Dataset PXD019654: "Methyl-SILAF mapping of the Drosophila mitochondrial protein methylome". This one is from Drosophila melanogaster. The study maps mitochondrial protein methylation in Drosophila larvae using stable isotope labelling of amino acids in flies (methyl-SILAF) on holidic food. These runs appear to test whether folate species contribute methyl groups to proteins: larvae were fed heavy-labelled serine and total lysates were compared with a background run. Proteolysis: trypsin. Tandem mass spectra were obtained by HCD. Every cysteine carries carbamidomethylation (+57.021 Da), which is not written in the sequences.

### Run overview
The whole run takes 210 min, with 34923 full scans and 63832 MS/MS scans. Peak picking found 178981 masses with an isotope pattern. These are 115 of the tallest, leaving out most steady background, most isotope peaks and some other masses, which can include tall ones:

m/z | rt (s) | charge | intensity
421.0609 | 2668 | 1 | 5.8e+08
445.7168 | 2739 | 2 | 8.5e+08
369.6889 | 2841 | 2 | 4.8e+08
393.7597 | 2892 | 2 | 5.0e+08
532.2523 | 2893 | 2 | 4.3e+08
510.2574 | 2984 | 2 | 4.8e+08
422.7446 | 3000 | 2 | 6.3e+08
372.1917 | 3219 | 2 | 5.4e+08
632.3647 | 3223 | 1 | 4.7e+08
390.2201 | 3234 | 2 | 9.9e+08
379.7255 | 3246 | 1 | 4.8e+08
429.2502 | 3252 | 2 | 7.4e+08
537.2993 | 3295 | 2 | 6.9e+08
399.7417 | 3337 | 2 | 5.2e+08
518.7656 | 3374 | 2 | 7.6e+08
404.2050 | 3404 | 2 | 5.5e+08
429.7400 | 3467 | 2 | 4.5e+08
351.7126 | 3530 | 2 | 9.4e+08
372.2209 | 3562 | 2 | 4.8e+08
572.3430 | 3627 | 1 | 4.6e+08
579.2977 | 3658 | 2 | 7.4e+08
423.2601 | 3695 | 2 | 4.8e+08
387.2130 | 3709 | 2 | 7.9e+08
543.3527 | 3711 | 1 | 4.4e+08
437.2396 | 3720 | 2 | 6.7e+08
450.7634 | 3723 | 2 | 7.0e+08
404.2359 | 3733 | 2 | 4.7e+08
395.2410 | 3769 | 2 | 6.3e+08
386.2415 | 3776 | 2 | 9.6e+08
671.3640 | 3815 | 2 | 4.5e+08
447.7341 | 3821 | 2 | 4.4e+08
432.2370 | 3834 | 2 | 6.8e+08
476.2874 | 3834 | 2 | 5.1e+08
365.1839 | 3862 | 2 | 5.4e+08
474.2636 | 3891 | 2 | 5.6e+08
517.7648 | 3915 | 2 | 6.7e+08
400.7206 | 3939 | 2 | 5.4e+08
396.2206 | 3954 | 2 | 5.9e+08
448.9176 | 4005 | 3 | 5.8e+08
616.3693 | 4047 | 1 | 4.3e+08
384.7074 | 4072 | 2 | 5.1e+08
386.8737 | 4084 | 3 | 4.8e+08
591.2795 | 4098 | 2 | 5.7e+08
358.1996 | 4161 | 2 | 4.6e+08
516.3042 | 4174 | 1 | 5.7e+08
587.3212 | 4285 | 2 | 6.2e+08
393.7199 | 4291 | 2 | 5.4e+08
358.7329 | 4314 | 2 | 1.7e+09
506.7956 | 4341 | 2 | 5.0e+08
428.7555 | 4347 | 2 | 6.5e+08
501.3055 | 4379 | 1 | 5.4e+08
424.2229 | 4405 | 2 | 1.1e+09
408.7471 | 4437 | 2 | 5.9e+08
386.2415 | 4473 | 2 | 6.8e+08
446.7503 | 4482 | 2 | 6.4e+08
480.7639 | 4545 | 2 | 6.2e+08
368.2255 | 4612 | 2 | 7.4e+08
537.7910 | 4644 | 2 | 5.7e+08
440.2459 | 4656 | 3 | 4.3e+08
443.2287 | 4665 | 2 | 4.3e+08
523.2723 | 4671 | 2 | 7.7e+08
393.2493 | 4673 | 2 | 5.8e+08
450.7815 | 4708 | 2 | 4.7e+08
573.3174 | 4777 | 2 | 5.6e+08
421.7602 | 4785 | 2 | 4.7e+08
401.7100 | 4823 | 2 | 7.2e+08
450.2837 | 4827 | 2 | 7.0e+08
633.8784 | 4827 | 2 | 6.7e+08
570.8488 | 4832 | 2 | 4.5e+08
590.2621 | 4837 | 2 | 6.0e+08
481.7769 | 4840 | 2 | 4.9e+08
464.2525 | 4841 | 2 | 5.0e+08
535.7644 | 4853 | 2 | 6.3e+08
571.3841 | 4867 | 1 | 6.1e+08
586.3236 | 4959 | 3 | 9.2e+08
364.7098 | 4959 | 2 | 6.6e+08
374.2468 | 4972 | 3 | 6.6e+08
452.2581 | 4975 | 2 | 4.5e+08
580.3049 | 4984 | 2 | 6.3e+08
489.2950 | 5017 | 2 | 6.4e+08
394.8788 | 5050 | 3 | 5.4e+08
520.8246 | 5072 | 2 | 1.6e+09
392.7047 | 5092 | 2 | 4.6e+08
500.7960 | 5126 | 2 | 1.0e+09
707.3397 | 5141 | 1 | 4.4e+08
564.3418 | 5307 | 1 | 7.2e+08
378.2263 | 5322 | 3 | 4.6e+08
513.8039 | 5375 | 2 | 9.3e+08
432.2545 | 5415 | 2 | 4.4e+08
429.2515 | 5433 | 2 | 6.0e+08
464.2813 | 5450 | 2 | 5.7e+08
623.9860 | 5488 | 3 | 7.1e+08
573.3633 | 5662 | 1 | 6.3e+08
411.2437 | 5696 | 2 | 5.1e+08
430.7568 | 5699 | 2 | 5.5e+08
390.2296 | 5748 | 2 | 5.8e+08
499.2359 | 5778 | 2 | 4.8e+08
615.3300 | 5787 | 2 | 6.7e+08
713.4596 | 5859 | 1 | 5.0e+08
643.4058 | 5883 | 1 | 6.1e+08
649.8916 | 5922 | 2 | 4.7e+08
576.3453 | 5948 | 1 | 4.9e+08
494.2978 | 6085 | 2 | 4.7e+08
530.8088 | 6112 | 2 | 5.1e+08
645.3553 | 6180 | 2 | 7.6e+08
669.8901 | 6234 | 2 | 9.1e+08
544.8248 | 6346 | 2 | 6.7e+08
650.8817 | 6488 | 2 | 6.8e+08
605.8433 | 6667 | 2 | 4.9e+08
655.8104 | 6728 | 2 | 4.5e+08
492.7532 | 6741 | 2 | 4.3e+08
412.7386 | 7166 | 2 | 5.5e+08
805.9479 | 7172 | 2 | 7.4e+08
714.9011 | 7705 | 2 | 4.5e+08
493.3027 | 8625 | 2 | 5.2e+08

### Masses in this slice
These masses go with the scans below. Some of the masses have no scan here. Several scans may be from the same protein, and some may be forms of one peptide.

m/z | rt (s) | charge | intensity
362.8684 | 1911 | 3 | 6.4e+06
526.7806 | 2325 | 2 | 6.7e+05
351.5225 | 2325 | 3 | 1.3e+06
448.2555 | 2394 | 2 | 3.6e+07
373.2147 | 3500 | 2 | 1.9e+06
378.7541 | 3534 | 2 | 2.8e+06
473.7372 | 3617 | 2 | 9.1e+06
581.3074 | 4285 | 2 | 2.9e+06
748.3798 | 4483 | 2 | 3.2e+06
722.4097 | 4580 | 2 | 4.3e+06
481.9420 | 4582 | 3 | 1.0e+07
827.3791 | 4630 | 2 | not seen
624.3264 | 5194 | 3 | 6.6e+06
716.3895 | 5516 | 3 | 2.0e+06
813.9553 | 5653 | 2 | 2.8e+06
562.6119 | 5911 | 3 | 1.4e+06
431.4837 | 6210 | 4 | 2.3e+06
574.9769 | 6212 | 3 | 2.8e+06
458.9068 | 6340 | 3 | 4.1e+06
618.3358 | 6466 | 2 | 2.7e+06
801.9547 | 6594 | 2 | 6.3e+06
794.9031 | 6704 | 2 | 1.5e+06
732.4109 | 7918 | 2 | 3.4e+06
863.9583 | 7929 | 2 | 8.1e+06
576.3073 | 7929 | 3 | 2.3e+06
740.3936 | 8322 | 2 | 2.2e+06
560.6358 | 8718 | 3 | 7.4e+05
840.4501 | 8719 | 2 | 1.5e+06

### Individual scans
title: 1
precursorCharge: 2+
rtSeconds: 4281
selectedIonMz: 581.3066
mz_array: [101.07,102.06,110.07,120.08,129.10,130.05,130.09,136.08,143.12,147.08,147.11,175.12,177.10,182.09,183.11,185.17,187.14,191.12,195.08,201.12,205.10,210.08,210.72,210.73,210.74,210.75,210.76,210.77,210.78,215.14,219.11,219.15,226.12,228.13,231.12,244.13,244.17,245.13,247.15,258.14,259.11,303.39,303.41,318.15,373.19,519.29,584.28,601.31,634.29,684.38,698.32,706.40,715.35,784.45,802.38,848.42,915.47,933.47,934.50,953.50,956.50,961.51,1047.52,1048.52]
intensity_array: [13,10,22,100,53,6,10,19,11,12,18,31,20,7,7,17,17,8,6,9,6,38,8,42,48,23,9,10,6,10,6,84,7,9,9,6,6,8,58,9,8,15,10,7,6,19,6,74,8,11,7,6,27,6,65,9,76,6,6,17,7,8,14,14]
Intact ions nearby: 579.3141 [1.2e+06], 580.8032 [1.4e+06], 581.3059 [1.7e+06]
Candidate: FVLSNPNTNR (very high, 99%)
Labelled peaks: immonium F (120.08) | y1 (175.12) | internal LS-H2O (183.11) | internal LS (201.12) | a2 (219.15) | b2 (247.15) | y3-NH3 (373.19) | y5-NH3 (584.28) | y5 (601.31) | y6-NH3 (698.32) | y6 (715.35) | y7 (802.38) | y8 (915.47)

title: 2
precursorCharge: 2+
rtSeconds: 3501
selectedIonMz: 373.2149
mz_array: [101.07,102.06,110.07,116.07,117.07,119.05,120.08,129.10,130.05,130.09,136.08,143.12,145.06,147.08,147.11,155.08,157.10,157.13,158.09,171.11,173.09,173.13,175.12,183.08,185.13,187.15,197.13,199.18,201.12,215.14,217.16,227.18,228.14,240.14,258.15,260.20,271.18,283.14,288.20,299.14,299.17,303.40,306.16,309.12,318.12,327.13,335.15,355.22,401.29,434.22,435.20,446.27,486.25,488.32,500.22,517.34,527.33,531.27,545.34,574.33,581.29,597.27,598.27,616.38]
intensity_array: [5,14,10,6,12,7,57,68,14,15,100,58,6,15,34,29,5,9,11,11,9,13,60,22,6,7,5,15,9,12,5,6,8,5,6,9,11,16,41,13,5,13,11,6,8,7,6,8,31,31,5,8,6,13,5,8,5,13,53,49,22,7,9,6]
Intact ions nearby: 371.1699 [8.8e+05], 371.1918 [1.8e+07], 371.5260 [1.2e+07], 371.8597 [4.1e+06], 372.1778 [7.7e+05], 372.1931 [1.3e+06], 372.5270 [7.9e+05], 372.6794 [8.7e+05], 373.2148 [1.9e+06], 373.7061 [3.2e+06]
Candidate: EAGSLLR (very high, 99%)
Labelled peaks: a1 (102.06) | y1-NH3 (158.09) | a2 (173.09) | y1 (175.12) | b2-H2O (183.08) | internal GSL-H2O (240.14) | internal GSL (258.15) | y2-NH3 (271.18) | y2 (288.20) | b4-H2O (327.13) | y3 (401.29) | y4 (488.32) | y5-H2O (527.33) | y5 (545.34) | y6 (616.38)

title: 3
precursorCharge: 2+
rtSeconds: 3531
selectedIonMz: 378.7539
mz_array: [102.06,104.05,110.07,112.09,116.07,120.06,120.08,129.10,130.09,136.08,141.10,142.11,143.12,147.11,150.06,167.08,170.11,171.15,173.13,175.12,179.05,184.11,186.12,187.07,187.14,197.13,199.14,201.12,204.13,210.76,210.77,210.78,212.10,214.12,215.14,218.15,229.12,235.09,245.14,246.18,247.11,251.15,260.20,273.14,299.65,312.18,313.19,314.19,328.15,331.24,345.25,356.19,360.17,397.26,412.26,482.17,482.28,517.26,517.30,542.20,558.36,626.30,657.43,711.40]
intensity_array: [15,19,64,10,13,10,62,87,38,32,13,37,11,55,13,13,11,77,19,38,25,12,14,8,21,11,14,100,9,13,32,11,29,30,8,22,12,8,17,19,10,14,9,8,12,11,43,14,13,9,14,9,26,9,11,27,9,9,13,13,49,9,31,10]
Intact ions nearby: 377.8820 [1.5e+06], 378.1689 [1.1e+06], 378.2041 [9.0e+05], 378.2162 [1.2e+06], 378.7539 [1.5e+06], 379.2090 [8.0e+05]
Candidate: VVNVVVK (very high, 98%)
Labelled peaks: y1-H2O (129.10) | y1-NH3 (130.09) | y1 (147.11) | a2 (171.15) | b2 (199.14) | y2 (246.18) | b3 (313.19) | y3 (345.25) | b4 (412.26) | y5 (558.36) | y6 (657.43)

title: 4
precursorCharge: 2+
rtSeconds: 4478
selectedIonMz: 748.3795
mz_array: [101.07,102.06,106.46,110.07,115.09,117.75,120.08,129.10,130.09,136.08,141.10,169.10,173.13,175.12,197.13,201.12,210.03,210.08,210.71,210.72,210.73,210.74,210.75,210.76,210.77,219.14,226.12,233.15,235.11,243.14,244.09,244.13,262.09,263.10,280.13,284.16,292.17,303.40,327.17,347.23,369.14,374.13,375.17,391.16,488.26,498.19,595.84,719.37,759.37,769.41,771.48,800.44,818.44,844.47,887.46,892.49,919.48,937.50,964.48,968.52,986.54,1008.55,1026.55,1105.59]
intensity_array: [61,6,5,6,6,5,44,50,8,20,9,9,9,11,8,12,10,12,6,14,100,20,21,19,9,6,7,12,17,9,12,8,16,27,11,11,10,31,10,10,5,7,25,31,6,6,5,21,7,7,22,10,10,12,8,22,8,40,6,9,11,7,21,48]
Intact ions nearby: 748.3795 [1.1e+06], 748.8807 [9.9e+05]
Candidate: FDQPAPAGTTYKVT (very high, 99%)
Labelled peaks: immonium Q (101.07) | y1-H2O (102.06) | immonium F (120.08) | immonium Y (136.08) | y2-H2O (201.12) | y2 (219.14) | internal PAG (226.12) | a2 (235.11) | b2 (263.10) | internal PAGT (327.17) | y3 (347.23) | b3-NH3 (374.13) | b3 (391.16) | y7 (769.41) | y9-H2O (919.48) | y9 (937.50) | y10 (1008.55) | y11 (1105.59)

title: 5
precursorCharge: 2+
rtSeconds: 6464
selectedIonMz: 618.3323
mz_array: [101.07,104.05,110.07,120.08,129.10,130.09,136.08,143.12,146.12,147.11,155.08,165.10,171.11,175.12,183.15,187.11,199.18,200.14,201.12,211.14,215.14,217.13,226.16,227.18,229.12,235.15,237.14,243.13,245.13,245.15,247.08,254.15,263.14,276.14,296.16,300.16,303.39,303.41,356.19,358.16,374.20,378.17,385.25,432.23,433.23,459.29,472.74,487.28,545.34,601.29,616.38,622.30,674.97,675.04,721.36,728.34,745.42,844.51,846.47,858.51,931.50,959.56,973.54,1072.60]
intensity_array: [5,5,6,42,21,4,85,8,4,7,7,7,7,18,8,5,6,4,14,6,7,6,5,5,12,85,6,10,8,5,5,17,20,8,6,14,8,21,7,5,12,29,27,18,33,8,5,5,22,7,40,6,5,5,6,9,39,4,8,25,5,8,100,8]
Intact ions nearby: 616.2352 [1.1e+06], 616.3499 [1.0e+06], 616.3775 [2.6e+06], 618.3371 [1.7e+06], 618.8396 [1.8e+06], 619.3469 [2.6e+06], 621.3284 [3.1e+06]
Compared with scan 2, the neutral mass is about 490.23 Da heavier. Shared peaks include that scan's y1, y5 and y6.
Candidate: YVDLEAGSLLR (high, 90%)
Labelled peaks: immonium Y (136.08) | y1 (175.12) | internal LL-CO (199.18) | internal SL (201.12) | internal LE-CO (215.14) | internal LL (227.18) | internal DL (229.12) | a2 (235.15) | internal LE (243.13) | b2-H2O (245.13) | b2 (263.14) | internal DLE (358.16) | b3 (378.17) | y5 (545.34) | y6 (616.38) | y7 (745.42) | y8 (858.51) | y9 (973.54) | y10 (1072.60)

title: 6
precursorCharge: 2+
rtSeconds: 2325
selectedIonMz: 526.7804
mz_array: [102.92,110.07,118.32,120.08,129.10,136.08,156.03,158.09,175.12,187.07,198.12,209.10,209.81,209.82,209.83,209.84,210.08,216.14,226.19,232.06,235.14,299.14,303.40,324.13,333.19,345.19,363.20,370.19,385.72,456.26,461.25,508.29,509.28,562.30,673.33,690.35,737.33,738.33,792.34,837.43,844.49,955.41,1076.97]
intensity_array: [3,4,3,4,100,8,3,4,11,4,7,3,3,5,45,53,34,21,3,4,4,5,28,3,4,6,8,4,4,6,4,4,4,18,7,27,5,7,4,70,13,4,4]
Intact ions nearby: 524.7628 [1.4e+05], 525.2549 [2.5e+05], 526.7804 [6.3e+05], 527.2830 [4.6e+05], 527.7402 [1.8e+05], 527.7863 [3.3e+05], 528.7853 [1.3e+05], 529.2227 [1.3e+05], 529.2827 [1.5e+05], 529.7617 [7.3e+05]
Candidate: SKFQTQTGR (very high, 99%)
Labelled peaks: immonium F (120.08) | y1-NH3 (158.09) | y1 (175.12) | b2-H2O (198.12) | b2 (216.14) | y3 (333.19) | b3-H2O (345.19) | b3 (363.20) | y4 (461.25) | y5 (562.30) | y6-NH3 (673.33) | y6 (690.35) | y7 (837.43)

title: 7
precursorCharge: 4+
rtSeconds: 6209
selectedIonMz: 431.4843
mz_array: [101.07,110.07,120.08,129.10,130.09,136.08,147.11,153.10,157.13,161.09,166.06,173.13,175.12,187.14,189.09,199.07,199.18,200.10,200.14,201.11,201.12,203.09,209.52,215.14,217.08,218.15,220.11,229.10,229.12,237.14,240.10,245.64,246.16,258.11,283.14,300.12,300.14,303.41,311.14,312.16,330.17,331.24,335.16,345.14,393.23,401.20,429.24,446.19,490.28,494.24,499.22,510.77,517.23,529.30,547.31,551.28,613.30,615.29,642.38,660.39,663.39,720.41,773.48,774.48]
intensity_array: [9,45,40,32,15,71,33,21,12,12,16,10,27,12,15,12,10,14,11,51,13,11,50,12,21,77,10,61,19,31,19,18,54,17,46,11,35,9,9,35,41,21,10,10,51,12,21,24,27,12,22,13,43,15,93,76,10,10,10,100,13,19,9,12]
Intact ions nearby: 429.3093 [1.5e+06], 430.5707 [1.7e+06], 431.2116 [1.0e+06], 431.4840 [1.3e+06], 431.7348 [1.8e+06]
Candidate: VHQEILHYVNPFAR (very high, 99%)
Labelled peaks: immonium Q (101.07) | immonium H (110.07) | immonium F (120.08) | immonium Y (136.08) | y1 (175.12) | b2 (237.14) | y4^2 (245.64) | y2 (246.16) | y3 (393.23) | b7^2 (429.24) | y4 (490.28) | b4 (494.24) | b8^2 (510.77) | b6 (720.41)

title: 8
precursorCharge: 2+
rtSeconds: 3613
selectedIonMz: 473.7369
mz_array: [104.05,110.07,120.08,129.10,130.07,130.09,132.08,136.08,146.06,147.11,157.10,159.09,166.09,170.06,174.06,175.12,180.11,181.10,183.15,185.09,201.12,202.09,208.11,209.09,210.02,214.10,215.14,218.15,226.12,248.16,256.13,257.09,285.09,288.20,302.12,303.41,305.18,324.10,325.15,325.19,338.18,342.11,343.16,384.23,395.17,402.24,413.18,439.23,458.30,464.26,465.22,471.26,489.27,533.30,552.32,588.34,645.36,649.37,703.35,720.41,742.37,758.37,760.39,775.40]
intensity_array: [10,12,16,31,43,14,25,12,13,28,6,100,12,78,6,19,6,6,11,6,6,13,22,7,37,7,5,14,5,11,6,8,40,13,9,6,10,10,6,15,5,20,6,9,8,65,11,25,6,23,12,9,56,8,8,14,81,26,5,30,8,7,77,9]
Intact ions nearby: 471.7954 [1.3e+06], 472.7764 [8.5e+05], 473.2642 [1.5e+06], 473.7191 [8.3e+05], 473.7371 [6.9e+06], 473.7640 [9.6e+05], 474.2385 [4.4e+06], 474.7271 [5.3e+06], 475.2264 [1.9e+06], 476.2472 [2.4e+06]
Candidate: WDGVSPSAK (very high, 99%)
Labelled peaks: y1-H2O (129.10) | y1-NH3 (130.09) | y1 (147.11) | internal GV (157.10) | immonium W (159.09) | internal SP (185.09) | y2-NH3 (201.12) | y2 (218.15) | internal PSA (256.13) | b2 (302.12) | y3 (305.18) | internal SPSA (343.16) | y4-H2O (384.23) | y4 (402.24) | p-NH3^2 (465.22) | y5-H2O (471.26) | y5 (489.27) | y6 (588.34) | y7 (645.36) | y8-H2O (742.37) | y8 (760.39)

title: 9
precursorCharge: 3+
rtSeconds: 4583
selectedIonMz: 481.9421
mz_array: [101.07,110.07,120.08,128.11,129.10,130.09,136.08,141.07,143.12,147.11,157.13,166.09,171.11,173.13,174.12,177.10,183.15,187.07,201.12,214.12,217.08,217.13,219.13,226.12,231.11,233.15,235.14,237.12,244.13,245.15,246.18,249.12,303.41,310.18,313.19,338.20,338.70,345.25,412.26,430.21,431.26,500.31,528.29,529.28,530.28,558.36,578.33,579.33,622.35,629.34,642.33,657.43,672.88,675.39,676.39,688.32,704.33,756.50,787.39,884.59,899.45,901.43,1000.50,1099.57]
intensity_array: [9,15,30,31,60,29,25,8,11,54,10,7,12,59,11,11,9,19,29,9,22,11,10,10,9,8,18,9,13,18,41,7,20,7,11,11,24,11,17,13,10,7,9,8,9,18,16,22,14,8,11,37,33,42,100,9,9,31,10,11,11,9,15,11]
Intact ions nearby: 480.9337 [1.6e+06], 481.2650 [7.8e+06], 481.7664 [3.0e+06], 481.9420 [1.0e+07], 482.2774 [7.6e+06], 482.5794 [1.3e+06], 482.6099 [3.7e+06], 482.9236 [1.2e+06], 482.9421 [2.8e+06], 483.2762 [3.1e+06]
Against scan 3, this peptide measures about 687.31 Da heavier. Recurring here: scan 3's y1, y2, y3, y5 and y6. Shifted by that mass: that scan's b3 to 1000.50 (b9 here), b4 to 1099.57 (b10 here).
Candidate: VTDEDKVVNVVVK (very high, 99%)
Labelled peaks: y1-H2O (129.10) | y1-NH3 (130.09) | y1 (147.11) | y3^2 (173.13) | b2 (201.12) | y2 (246.18) | internal VVN (313.19) | y3 (345.25) | internal VVNV (412.26) | y9^2 (500.31) | y5 (558.36) | y11^2 (622.35) | y6 (657.43) | y12^2 (672.88) | b6 (688.32) | y7 (756.50) | b7 (787.39) | y8 (884.59) | b9 (1000.50) | b10 (1099.57)

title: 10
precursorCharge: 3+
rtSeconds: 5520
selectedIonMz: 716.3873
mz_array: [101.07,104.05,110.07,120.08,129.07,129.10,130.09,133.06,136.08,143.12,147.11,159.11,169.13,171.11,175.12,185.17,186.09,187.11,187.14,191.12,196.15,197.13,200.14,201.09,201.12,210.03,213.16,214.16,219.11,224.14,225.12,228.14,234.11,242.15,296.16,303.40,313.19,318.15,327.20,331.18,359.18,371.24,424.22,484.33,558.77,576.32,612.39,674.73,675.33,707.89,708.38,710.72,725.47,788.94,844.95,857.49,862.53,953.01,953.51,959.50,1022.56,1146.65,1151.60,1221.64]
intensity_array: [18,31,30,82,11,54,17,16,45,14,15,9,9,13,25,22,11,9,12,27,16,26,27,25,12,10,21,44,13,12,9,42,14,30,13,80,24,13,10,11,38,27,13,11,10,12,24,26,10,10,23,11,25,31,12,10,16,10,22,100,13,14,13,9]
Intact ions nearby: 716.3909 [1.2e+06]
Candidate: QLAEQPSKLECHLQIPVR selected as M+1 (high, 95%)
Labelled peaks: a1 (101.07) | immonium H (110.07) | y1 (175.12) | a2 (214.16) | b2-H2O (224.14) | b2-NH3 (225.12) | b2 (242.15) | b3-NH3 (296.16) | b3 (313.19) | y3 (371.24) | b4-H2O (424.22) | y4 (484.33) | y5 (612.39) | y6 (725.47) | y13^2 (788.94) | y7 (862.53) | y16^2 (953.01) | y16^2 13C (953.51) | y8 (1022.56) | y9 (1151.60)

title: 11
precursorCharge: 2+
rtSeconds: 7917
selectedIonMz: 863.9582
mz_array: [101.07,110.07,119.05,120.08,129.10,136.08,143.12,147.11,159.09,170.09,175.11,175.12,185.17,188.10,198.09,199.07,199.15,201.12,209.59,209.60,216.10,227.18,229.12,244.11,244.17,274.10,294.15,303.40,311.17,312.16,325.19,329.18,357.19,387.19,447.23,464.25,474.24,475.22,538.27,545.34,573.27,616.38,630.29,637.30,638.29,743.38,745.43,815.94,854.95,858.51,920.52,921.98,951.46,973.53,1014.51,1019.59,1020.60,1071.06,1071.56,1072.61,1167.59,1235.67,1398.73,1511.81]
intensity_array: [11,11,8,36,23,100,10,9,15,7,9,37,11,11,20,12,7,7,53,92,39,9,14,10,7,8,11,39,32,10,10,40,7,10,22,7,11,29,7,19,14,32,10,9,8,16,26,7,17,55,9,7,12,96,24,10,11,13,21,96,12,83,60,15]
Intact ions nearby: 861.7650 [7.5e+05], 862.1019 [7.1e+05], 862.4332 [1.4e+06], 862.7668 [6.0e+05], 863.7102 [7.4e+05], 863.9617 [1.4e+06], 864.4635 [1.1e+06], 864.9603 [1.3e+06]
Against scan 5, this peptide measures about 491.25 Da heavier. The peaks in common include scan 5's y1, y5, y6, y7, y8, y9 and y10.
Candidate: QSLYYVDLEAGSLLR (very high, 99%)
Labelled peaks: a1 (101.07) | immonium Y (136.08) | y1 (175.12) | a2 (188.10) | b2-H2O (198.09) | b2-NH3 (199.07) | internal SL (201.12) | b2 (216.10) | internal LL (227.18) | internal DL (229.12) | b3-H2O (311.17) | b3-NH3 (312.16) | b3 (329.18) | b4-H2O (474.24) | b4-NH3 (475.22) | y5 (545.34) | y6 (616.38) | b5-H2O (637.30) | b5-NH3 (638.29) | y7 (745.43) | p-H2O^2 (854.95) | y8 (858.51) | y9 (973.53) | y10 (1072.61) | y11 (1235.67) | y12 (1398.73) | y13 (1511.81)

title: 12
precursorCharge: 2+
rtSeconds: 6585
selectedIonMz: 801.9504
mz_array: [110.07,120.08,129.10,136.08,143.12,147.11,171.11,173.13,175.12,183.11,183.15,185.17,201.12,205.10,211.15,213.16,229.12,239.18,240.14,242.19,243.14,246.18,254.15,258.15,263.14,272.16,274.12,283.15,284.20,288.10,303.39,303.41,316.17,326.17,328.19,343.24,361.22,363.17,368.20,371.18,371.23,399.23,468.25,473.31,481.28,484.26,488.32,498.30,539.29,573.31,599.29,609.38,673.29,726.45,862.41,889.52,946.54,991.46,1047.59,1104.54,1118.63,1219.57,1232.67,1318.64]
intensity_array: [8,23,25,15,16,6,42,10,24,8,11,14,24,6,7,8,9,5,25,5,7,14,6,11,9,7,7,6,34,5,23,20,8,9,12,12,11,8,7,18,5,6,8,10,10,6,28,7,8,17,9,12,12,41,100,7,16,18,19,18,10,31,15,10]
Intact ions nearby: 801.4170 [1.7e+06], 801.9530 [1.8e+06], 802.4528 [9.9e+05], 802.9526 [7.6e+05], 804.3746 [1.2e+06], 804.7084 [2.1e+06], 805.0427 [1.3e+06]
Candidate: VTGLNATGYPGVNLKV (very high, 99%)
Labelled peaks: immonium Y (136.08) | a2 (173.13) | b2-H2O (183.11) | b2 (201.12) | b3-H2O (240.14) | y2 (246.18) | internal PGV (254.15) | b3 (258.15) | internal TGL (272.16) | a4 (343.24) | internal PGVN (368.20) | b4 (371.23) | b5-NH3 (468.25) | y4 (473.31) | internal PGVNL (481.28) | b6-NH3 (539.29) | internal PGVNLK (609.38) | y7 (726.45) | y8 (889.52) | y9 (946.54) | y10 (1047.59) | y11 (1118.63) | y12 (1232.67)
Probably mixed in: AVLVDLEPGTMDSVR, 2+, precursor 801.42. Ions: b2 (171.11) | y1 (175.12) | b3 (284.20) | y3 (361.22) | b5 (498.30) | y8 (862.41) | y9 (991.46) | y10 (1104.54) | y11 (1219.57) | y12 (1318.64)

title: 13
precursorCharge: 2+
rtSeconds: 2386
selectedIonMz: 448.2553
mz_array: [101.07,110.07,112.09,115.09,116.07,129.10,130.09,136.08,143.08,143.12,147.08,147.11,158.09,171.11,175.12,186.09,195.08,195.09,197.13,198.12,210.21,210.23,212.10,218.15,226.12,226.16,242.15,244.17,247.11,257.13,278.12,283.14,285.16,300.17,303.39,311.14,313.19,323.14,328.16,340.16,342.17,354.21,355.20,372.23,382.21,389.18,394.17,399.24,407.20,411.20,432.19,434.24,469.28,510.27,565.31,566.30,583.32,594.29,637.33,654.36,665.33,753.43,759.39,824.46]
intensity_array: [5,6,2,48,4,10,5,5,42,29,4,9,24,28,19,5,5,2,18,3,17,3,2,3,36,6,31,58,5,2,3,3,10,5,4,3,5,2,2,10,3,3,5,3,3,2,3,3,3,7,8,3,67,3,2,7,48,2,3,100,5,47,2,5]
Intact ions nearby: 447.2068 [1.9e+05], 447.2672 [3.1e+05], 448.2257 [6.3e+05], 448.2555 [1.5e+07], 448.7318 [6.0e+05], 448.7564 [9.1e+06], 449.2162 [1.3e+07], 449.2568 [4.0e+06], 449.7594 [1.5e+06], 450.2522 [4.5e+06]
Candidate: unidentified

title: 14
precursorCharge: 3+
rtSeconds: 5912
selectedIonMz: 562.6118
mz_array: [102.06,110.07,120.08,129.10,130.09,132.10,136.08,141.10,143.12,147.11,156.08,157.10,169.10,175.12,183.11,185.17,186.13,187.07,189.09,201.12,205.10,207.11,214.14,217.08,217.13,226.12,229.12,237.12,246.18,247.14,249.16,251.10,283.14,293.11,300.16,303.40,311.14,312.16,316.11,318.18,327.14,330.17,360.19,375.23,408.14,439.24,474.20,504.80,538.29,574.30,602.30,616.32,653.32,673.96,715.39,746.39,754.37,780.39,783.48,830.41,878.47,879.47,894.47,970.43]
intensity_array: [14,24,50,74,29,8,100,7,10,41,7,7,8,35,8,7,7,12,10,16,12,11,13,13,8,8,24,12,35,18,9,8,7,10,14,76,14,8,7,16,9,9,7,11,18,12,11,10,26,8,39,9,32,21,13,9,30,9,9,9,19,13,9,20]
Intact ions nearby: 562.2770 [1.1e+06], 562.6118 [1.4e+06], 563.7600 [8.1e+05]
Candidate: KFYYIDTTDYEVK selected as M+1 (very high, 99%)
Labelled peaks: immonium E (102.06) | immonium F (120.08) | y1-H2O (129.10) | y1-NH3 (130.09) | immonium Y (136.08) | y1 (147.11) | y2 (246.18) | internal IDT-H2O (312.16) | internal IDT (330.17) | y3 (375.23) | internal DYE (408.14) | b3 (439.24) | internal FYY (474.20) | y4 (538.29) | a4 (574.30) | b4 (602.30) | y5 (653.32) | b5 (715.39) | y6 (754.37) | b6 (830.41) | y8 (970.43)

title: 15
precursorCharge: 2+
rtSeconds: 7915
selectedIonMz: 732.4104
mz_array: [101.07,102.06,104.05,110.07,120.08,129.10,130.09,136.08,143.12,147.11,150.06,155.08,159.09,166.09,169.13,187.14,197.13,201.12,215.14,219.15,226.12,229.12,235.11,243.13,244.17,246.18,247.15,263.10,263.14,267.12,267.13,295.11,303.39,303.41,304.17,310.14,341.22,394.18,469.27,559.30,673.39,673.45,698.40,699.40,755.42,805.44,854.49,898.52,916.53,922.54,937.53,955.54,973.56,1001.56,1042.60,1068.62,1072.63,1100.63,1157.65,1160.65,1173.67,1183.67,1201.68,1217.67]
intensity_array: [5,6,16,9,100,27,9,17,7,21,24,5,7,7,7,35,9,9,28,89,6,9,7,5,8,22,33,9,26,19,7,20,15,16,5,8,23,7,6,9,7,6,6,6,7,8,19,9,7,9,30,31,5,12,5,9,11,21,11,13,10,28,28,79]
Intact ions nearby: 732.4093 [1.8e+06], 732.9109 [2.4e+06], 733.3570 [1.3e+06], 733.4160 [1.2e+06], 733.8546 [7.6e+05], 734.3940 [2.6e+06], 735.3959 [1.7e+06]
Candidate: FVGPFTRPVVTIM (very high, 99%)
Labelled peaks: immonium M (104.05) | immonium F (120.08) | y1 (150.06) | internal GP (155.08) | internal PV-CO (169.13) | internal TI-CO (187.14) | internal PV (197.13) | internal VT (201.12) | internal TI (215.14) | a2 (219.15) | b2 (247.15) | y2 (263.14) | b3 (304.17) | internal PFTRPV (698.40) | b7 (805.44) | y8-H2O (898.52) | y8 (916.53) | a9 (973.56) | b9 (1001.56) | a10 (1072.63) | b10 (1100.63) | y10 (1160.65) | b11-H2O (1183.67) | b11 (1201.68) | y11 (1217.67)

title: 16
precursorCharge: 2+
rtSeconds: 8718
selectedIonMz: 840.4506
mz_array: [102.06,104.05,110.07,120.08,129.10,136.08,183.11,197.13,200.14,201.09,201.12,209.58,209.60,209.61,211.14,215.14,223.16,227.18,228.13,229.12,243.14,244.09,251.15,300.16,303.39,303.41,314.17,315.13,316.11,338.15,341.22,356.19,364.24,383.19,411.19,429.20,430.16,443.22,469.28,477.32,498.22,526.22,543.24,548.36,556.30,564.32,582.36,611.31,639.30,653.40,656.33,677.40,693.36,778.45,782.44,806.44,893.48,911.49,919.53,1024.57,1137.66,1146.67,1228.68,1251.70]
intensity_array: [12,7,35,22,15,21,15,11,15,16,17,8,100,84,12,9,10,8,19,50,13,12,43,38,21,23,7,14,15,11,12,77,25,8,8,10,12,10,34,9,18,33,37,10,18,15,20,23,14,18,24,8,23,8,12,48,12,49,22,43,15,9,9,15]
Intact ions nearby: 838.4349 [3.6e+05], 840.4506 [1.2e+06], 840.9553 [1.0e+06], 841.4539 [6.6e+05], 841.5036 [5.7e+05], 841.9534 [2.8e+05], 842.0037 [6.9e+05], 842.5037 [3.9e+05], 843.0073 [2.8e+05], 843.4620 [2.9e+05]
Candidate: IDAENLLEEAIIHIS (very high, 99%)
Labelled peaks: immonium E (102.06) | immonium H (110.07) | internal NL-CO (200.14) | internal AE (201.09) | a2 (201.12) | internal LE-CO (215.14) | internal IH-CO (223.16) | internal LL (227.18) | internal NL (228.13) | b2 (229.12) | internal LE (243.14) | internal EN (244.09) | internal IH (251.15) | b3 (300.16) | internal EAI (314.17) | internal AEN (315.13) | internal DAE (316.11) | internal NLL (341.22) | y3 (356.19) | internal IIH (364.24) | b4-H2O (411.19) | b4 (429.20) | internal DAEN (430.16) | internal LEEA (443.22) | y4 (469.28) | internal IIHI (477.32) | b5-NH3 (526.22) | b5 (543.24) | y5 (582.36) | b6-NH3 (639.30) | y6 (653.40) | b6 (656.33) | y7 (782.44) | y8-H2O (893.48) | y8 (911.49) | y9 (1024.57) | y10 (1137.66) | y11 (1251.70)

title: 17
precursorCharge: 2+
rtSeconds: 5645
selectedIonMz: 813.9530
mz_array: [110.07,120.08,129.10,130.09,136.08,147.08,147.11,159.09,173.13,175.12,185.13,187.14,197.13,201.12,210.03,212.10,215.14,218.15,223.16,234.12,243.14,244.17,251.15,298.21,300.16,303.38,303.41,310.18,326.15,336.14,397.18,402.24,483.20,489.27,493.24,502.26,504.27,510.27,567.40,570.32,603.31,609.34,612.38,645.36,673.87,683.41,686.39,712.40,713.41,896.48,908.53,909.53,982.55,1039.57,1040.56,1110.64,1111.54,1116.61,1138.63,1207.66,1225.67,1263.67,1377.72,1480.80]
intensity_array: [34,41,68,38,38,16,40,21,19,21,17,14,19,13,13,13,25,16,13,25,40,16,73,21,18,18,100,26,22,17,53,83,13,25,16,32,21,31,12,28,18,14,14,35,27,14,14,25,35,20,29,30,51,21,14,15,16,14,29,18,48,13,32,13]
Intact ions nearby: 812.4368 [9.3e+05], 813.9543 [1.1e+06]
Compared with scan 8, the neutral mass is about 680.43 Da heavier. Shared peaks include that scan's y1, y2, y4, y5 and y7. Shifted by that mass: scan 8's b2 to 982.55 (b8 here).
Candidate: RVVIVNWDGVSPSAK (very high, 99%)
Labelled peaks: y1-H2O (129.10) | y1-NH3 (130.09) | y1 (147.11) | immonium W (159.09) | y2-NH3 (201.12) | y2 (218.15) | y4 (402.24) | y5 (489.27) | b5 (567.40) | y7 (645.36) | b8 (982.55) | b9 (1039.57) | a10 (1110.64) | b10 (1138.63) | b11-H2O (1207.66) | b11 (1225.67) | b14 (1480.80)

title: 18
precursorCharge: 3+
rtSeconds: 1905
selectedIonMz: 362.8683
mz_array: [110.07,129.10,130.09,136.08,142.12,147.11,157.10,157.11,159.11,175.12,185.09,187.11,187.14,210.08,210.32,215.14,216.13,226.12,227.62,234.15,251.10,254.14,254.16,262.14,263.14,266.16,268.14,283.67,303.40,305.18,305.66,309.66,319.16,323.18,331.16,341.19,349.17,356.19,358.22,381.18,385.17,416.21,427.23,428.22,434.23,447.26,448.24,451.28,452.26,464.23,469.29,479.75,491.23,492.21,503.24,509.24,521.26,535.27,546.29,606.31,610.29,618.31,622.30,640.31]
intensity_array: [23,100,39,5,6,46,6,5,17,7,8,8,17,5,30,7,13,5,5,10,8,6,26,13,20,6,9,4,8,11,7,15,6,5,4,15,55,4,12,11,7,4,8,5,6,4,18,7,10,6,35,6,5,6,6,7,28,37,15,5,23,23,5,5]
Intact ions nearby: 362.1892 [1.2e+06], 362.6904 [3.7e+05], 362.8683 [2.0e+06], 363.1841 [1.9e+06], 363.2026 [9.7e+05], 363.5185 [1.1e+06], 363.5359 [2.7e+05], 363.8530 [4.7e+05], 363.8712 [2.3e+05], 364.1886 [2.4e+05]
Candidate: RPSKPSEASK (moderate, 75%)
Labelled peaks: y1-H2O (129.10) | y1-NH3 (130.09) | y1 (147.11) | y2-H2O (216.13) | y2 (234.15) | b2 (254.16) | b5^2 (283.67) | y3 (305.18) | y6^2 (309.66) | b3-H2O (323.18) | b3 (341.19) | internal PSEA (385.17) | y4-H2O (416.21) | b8^2 (427.23) | y4 (434.23) | b4-H2O (451.28) | b4-NH3 (452.26) | b4 (469.29) | y5-H2O (503.24) | y5 (521.26) | y6 (618.31)

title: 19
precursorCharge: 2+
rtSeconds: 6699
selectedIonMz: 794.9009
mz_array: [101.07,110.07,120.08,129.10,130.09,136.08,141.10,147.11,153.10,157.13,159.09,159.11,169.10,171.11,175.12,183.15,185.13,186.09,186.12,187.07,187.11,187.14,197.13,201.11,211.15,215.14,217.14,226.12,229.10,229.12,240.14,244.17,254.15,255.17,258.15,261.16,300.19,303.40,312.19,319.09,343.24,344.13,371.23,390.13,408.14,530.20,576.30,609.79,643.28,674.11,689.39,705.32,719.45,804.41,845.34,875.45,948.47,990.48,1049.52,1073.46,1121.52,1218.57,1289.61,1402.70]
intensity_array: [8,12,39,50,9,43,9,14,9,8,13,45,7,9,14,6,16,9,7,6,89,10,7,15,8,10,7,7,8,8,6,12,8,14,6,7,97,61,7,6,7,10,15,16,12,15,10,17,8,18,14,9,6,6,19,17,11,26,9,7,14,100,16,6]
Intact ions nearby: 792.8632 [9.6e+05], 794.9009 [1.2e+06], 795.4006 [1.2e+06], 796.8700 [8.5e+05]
Candidate: SVLAPMDADLSDLNK (very high, 99%)
Labelled peaks: y1-H2O (129.10) | y1-NH3 (130.09) | y1 (147.11) | internal LA-CO (157.13) | a2 (159.11) | b2-H2O (169.10) | internal LA (185.13) | internal DA (187.07) | b2 (187.11) | internal PM-CO (201.11) | internal PM (229.10) | internal DL (229.12) | y2 (261.16) | b3 (300.19) | a4 (343.24) | internal PMD (344.13) | b4 (371.23) | internal PMDAD (530.20) | y5 (576.30) | y11^2 (609.79) | internal PMDADL (643.28) | y6 (689.39) | y7 (804.41) | y8 (875.45) | y9 (990.48) | y10 (1121.52) | y11 (1218.57) | y12 (1289.61) | y13 (1402.70)

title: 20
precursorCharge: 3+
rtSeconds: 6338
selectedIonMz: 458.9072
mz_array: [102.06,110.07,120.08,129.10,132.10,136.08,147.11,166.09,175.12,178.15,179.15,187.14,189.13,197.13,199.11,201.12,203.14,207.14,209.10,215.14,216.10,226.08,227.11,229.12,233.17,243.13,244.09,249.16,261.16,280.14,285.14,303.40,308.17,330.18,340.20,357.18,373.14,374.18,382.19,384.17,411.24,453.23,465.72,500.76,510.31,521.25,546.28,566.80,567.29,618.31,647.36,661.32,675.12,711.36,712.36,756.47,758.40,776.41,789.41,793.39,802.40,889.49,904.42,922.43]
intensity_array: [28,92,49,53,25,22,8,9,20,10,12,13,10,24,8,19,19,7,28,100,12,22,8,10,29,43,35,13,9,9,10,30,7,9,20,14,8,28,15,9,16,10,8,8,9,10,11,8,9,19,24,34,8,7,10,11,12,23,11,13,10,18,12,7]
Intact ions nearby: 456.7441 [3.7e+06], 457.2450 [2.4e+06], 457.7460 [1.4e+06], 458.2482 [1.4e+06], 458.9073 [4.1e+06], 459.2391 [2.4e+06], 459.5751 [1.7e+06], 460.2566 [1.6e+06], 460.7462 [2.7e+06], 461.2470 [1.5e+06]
Candidate: LENELEHVAHAL (very high, 99%)
Labelled peaks: immonium E (102.06) | immonium H (110.07) | y1 (132.10) | y2 (203.14) | a2 (215.14) | b2 (243.13) | internal AHA (280.14) | internal HVA (308.17) | y3 (340.20) | b3 (357.18) | internal ENE (373.14) | y4 (411.24) | p-NH3^3 (453.23) | y9-H2O^2 (500.76) | y5 (510.31) | y10^2 (566.80) | y10^2 13C (567.29) | y6 (647.36) | y7-H2O (758.40) | y7 (776.41) | y8 (889.49)

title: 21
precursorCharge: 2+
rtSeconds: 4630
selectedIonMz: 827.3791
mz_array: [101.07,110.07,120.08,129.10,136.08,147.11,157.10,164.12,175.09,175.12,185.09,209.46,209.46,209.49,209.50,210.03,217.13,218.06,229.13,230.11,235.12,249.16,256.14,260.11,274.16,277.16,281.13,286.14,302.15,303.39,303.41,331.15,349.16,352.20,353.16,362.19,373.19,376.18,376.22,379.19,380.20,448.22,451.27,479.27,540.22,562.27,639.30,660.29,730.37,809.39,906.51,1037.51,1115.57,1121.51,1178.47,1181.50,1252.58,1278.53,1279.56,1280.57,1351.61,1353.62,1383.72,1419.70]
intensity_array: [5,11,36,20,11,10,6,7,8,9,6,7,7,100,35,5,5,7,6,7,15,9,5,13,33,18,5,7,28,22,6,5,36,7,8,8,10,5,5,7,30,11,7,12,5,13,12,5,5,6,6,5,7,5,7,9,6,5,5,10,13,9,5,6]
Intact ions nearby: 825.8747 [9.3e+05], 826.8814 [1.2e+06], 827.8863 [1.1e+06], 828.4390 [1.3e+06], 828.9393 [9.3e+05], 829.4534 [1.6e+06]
Candidate: no confident match

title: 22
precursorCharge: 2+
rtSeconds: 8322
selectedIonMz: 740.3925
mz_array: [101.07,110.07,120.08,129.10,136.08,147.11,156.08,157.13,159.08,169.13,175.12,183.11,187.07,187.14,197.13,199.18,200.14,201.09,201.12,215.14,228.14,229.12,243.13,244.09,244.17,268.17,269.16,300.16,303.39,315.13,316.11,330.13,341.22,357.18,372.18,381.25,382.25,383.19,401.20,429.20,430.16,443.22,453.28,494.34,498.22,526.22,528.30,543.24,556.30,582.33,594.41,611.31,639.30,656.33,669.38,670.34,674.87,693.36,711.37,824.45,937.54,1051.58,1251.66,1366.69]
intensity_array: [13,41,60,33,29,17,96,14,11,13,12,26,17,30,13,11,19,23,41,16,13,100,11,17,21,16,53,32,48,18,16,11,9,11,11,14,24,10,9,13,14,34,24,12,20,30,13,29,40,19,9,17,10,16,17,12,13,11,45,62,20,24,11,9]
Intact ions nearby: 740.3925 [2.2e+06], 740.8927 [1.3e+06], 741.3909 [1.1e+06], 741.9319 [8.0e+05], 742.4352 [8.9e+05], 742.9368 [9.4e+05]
Against scan 16, the neutral mass is about 200.12 Da lighter. Shared peaks include that scan's b2, b3, b4, b5 and b6. Shifted by that mass: scan 16's y3 to 156.08 (y1 here), y4 to 269.16 (y2 here), y5 to 382.25 (y3 here), y6 to 453.28 (y4 here), y7 to 582.33 (y5 here).
Candidate: IDAENLLEEAIIH (very high, 99%)
Labelled peaks: immonium H (110.07) | y1 (156.08) | internal DA-CO (159.08) | internal DA (187.07) | internal NL-CO (200.14) | internal AE (201.09) | a2 (201.12) | internal LE-CO (215.14) | internal NL (228.14) | b2 (229.12) | internal LE (243.13) | internal EN (244.09) | y2 (269.16) | b3 (300.16) | internal AEN (315.13) | internal DAE (316.11) | internal EEA (330.13) | internal NLL (341.22) | internal ENL (357.18) | internal LEE (372.18) | y3 (382.25) | a4 (401.20) | b4 (429.20) | internal DAEN (430.16) | internal LEEA (443.22) | y4 (453.28) | b5-NH3 (526.22) | b5 (543.24) | y5 (582.33) | b6-NH3 (639.30) | b6 (656.33) | y6-H2O (693.36) | y6 (711.37) | y7 (824.45) | y8 (937.54) | y9 (1051.58) | y11 (1251.66) | y12 (1366.69)

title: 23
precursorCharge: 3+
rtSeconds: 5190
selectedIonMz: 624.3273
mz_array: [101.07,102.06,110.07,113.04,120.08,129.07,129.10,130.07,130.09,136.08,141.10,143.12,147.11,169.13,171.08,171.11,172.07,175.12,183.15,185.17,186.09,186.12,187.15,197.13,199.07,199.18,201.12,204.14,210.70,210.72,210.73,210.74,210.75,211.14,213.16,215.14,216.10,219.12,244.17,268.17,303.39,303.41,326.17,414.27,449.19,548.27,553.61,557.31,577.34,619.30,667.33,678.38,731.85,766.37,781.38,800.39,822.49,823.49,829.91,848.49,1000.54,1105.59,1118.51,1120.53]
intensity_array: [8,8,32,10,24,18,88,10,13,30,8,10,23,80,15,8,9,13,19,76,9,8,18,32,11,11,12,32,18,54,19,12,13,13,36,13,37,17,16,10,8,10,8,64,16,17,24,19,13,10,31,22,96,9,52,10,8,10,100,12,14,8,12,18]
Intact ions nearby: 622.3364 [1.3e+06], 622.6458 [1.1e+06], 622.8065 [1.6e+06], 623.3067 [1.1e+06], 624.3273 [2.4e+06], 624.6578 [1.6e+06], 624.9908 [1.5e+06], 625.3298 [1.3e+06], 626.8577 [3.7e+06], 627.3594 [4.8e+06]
Candidate: VLPVEGRPQEFAVGCGR (very high, 99%)
Labelled peaks: immonium Q (101.07) | immonium E (102.06) | immonium F (120.08) | y1 (175.12) | a2 (185.17) | b2 (213.16) | internal PVE (326.17) | y4 (449.19) | y5 (548.27) | y15^3 (553.61) | b6-H2O (577.34) | y6 (619.30) | y12^2 (667.33) | y13^2 (731.85) | y7 (766.37) | y14^2 (781.38) | y15^2 (829.91) | y10 (1120.53)

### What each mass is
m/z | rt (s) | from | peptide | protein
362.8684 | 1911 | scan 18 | RPSKPSEASK (uncertain) | -
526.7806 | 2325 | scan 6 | SKFQTQTGR | LD35843p (Q7K1W5)
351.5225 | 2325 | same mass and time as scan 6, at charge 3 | SKFQTQTGR | LD35843p (Q7K1W5)
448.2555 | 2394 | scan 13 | unassigned | -
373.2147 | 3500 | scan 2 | EAGSLLR | regucalcin-RD
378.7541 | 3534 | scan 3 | VVNVVVK | LD35843p (Q7K1W5)
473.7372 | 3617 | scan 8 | WDGVSPSAK | regucalcin-RD
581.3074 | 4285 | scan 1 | FVLSNPNTNR | LD35843p (Q7K1W5)
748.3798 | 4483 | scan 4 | FDQPAPAGTTYKVT | regucalcin-RD
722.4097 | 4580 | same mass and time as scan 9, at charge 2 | VTDEDKVVNVVVK | LD35843p (Q7K1W5)
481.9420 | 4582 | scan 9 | VTDEDKVVNVVVK | LD35843p (Q7K1W5)
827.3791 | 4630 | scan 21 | unassigned | -
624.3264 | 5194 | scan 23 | VLPVEGRPQEFAVGCGR | regucalcin-RD
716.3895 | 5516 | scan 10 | QLAEQPSKLECHLQIPVR selected as M+1 | LD35843p (Q7K1W5)
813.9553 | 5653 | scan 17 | RVVIVNWDGVSPSAK | regucalcin-RD
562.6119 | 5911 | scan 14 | KFYYIDTTDYEVK selected as M+1 | regucalcin-RD
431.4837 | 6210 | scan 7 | VHQEILHYVNPFAR | LD35843p (Q7K1W5)
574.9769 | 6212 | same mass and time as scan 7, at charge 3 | VHQEILHYVNPFAR | LD35843p (Q7K1W5)
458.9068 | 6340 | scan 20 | LENELEHVAHAL | LD35843p (Q7K1W5)
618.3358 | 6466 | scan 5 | YVDLEAGSLLR | regucalcin-RD
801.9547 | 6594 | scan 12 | VTGLNATGYPGVNLKV | regucalcin-RD
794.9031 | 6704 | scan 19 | SVLAPMDADLSDLNK | Vap33
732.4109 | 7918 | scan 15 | FVGPFTRPVVTIM | Vap33
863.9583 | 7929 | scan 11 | QSLYYVDLEAGSLLR | regucalcin-RD
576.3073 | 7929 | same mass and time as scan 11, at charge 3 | QSLYYVDLEAGSLLR | regucalcin-RD
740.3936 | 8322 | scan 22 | IDAENLLEEAIIH | LD35843p (Q7K1W5)
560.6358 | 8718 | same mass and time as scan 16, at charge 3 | IDAENLLEEAIIHIS | LD35843p (Q7K1W5)
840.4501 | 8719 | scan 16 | IDAENLLEEAIIHIS | LD35843p (Q7K1W5)

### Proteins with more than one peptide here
- Scans 1, 3, 6, 7, 9, 10, 16, 20 and 22: 9 peptides of LD35843p (Dmel\CG8187, Q7K1W5). These scans cover residues 37-50, 95-125, 222-230, 281-295, 313-324 and 331-340 of its 376 residues.
- Scans 2, 4, 5, 8, 11, 12, 14, 17 and 23: 9 peptides of Regucalcin (regucalcin-RD, C6TP78). These scans cover residues 47-61, 83-114, 191-203 and 297-324 of its 324 residues.
- Scans 15 and 19: 2 peptides of LD30122p (Vap33, Q9W4N8). These scans cover residues 20-32 and 94-108 of its 269 residues.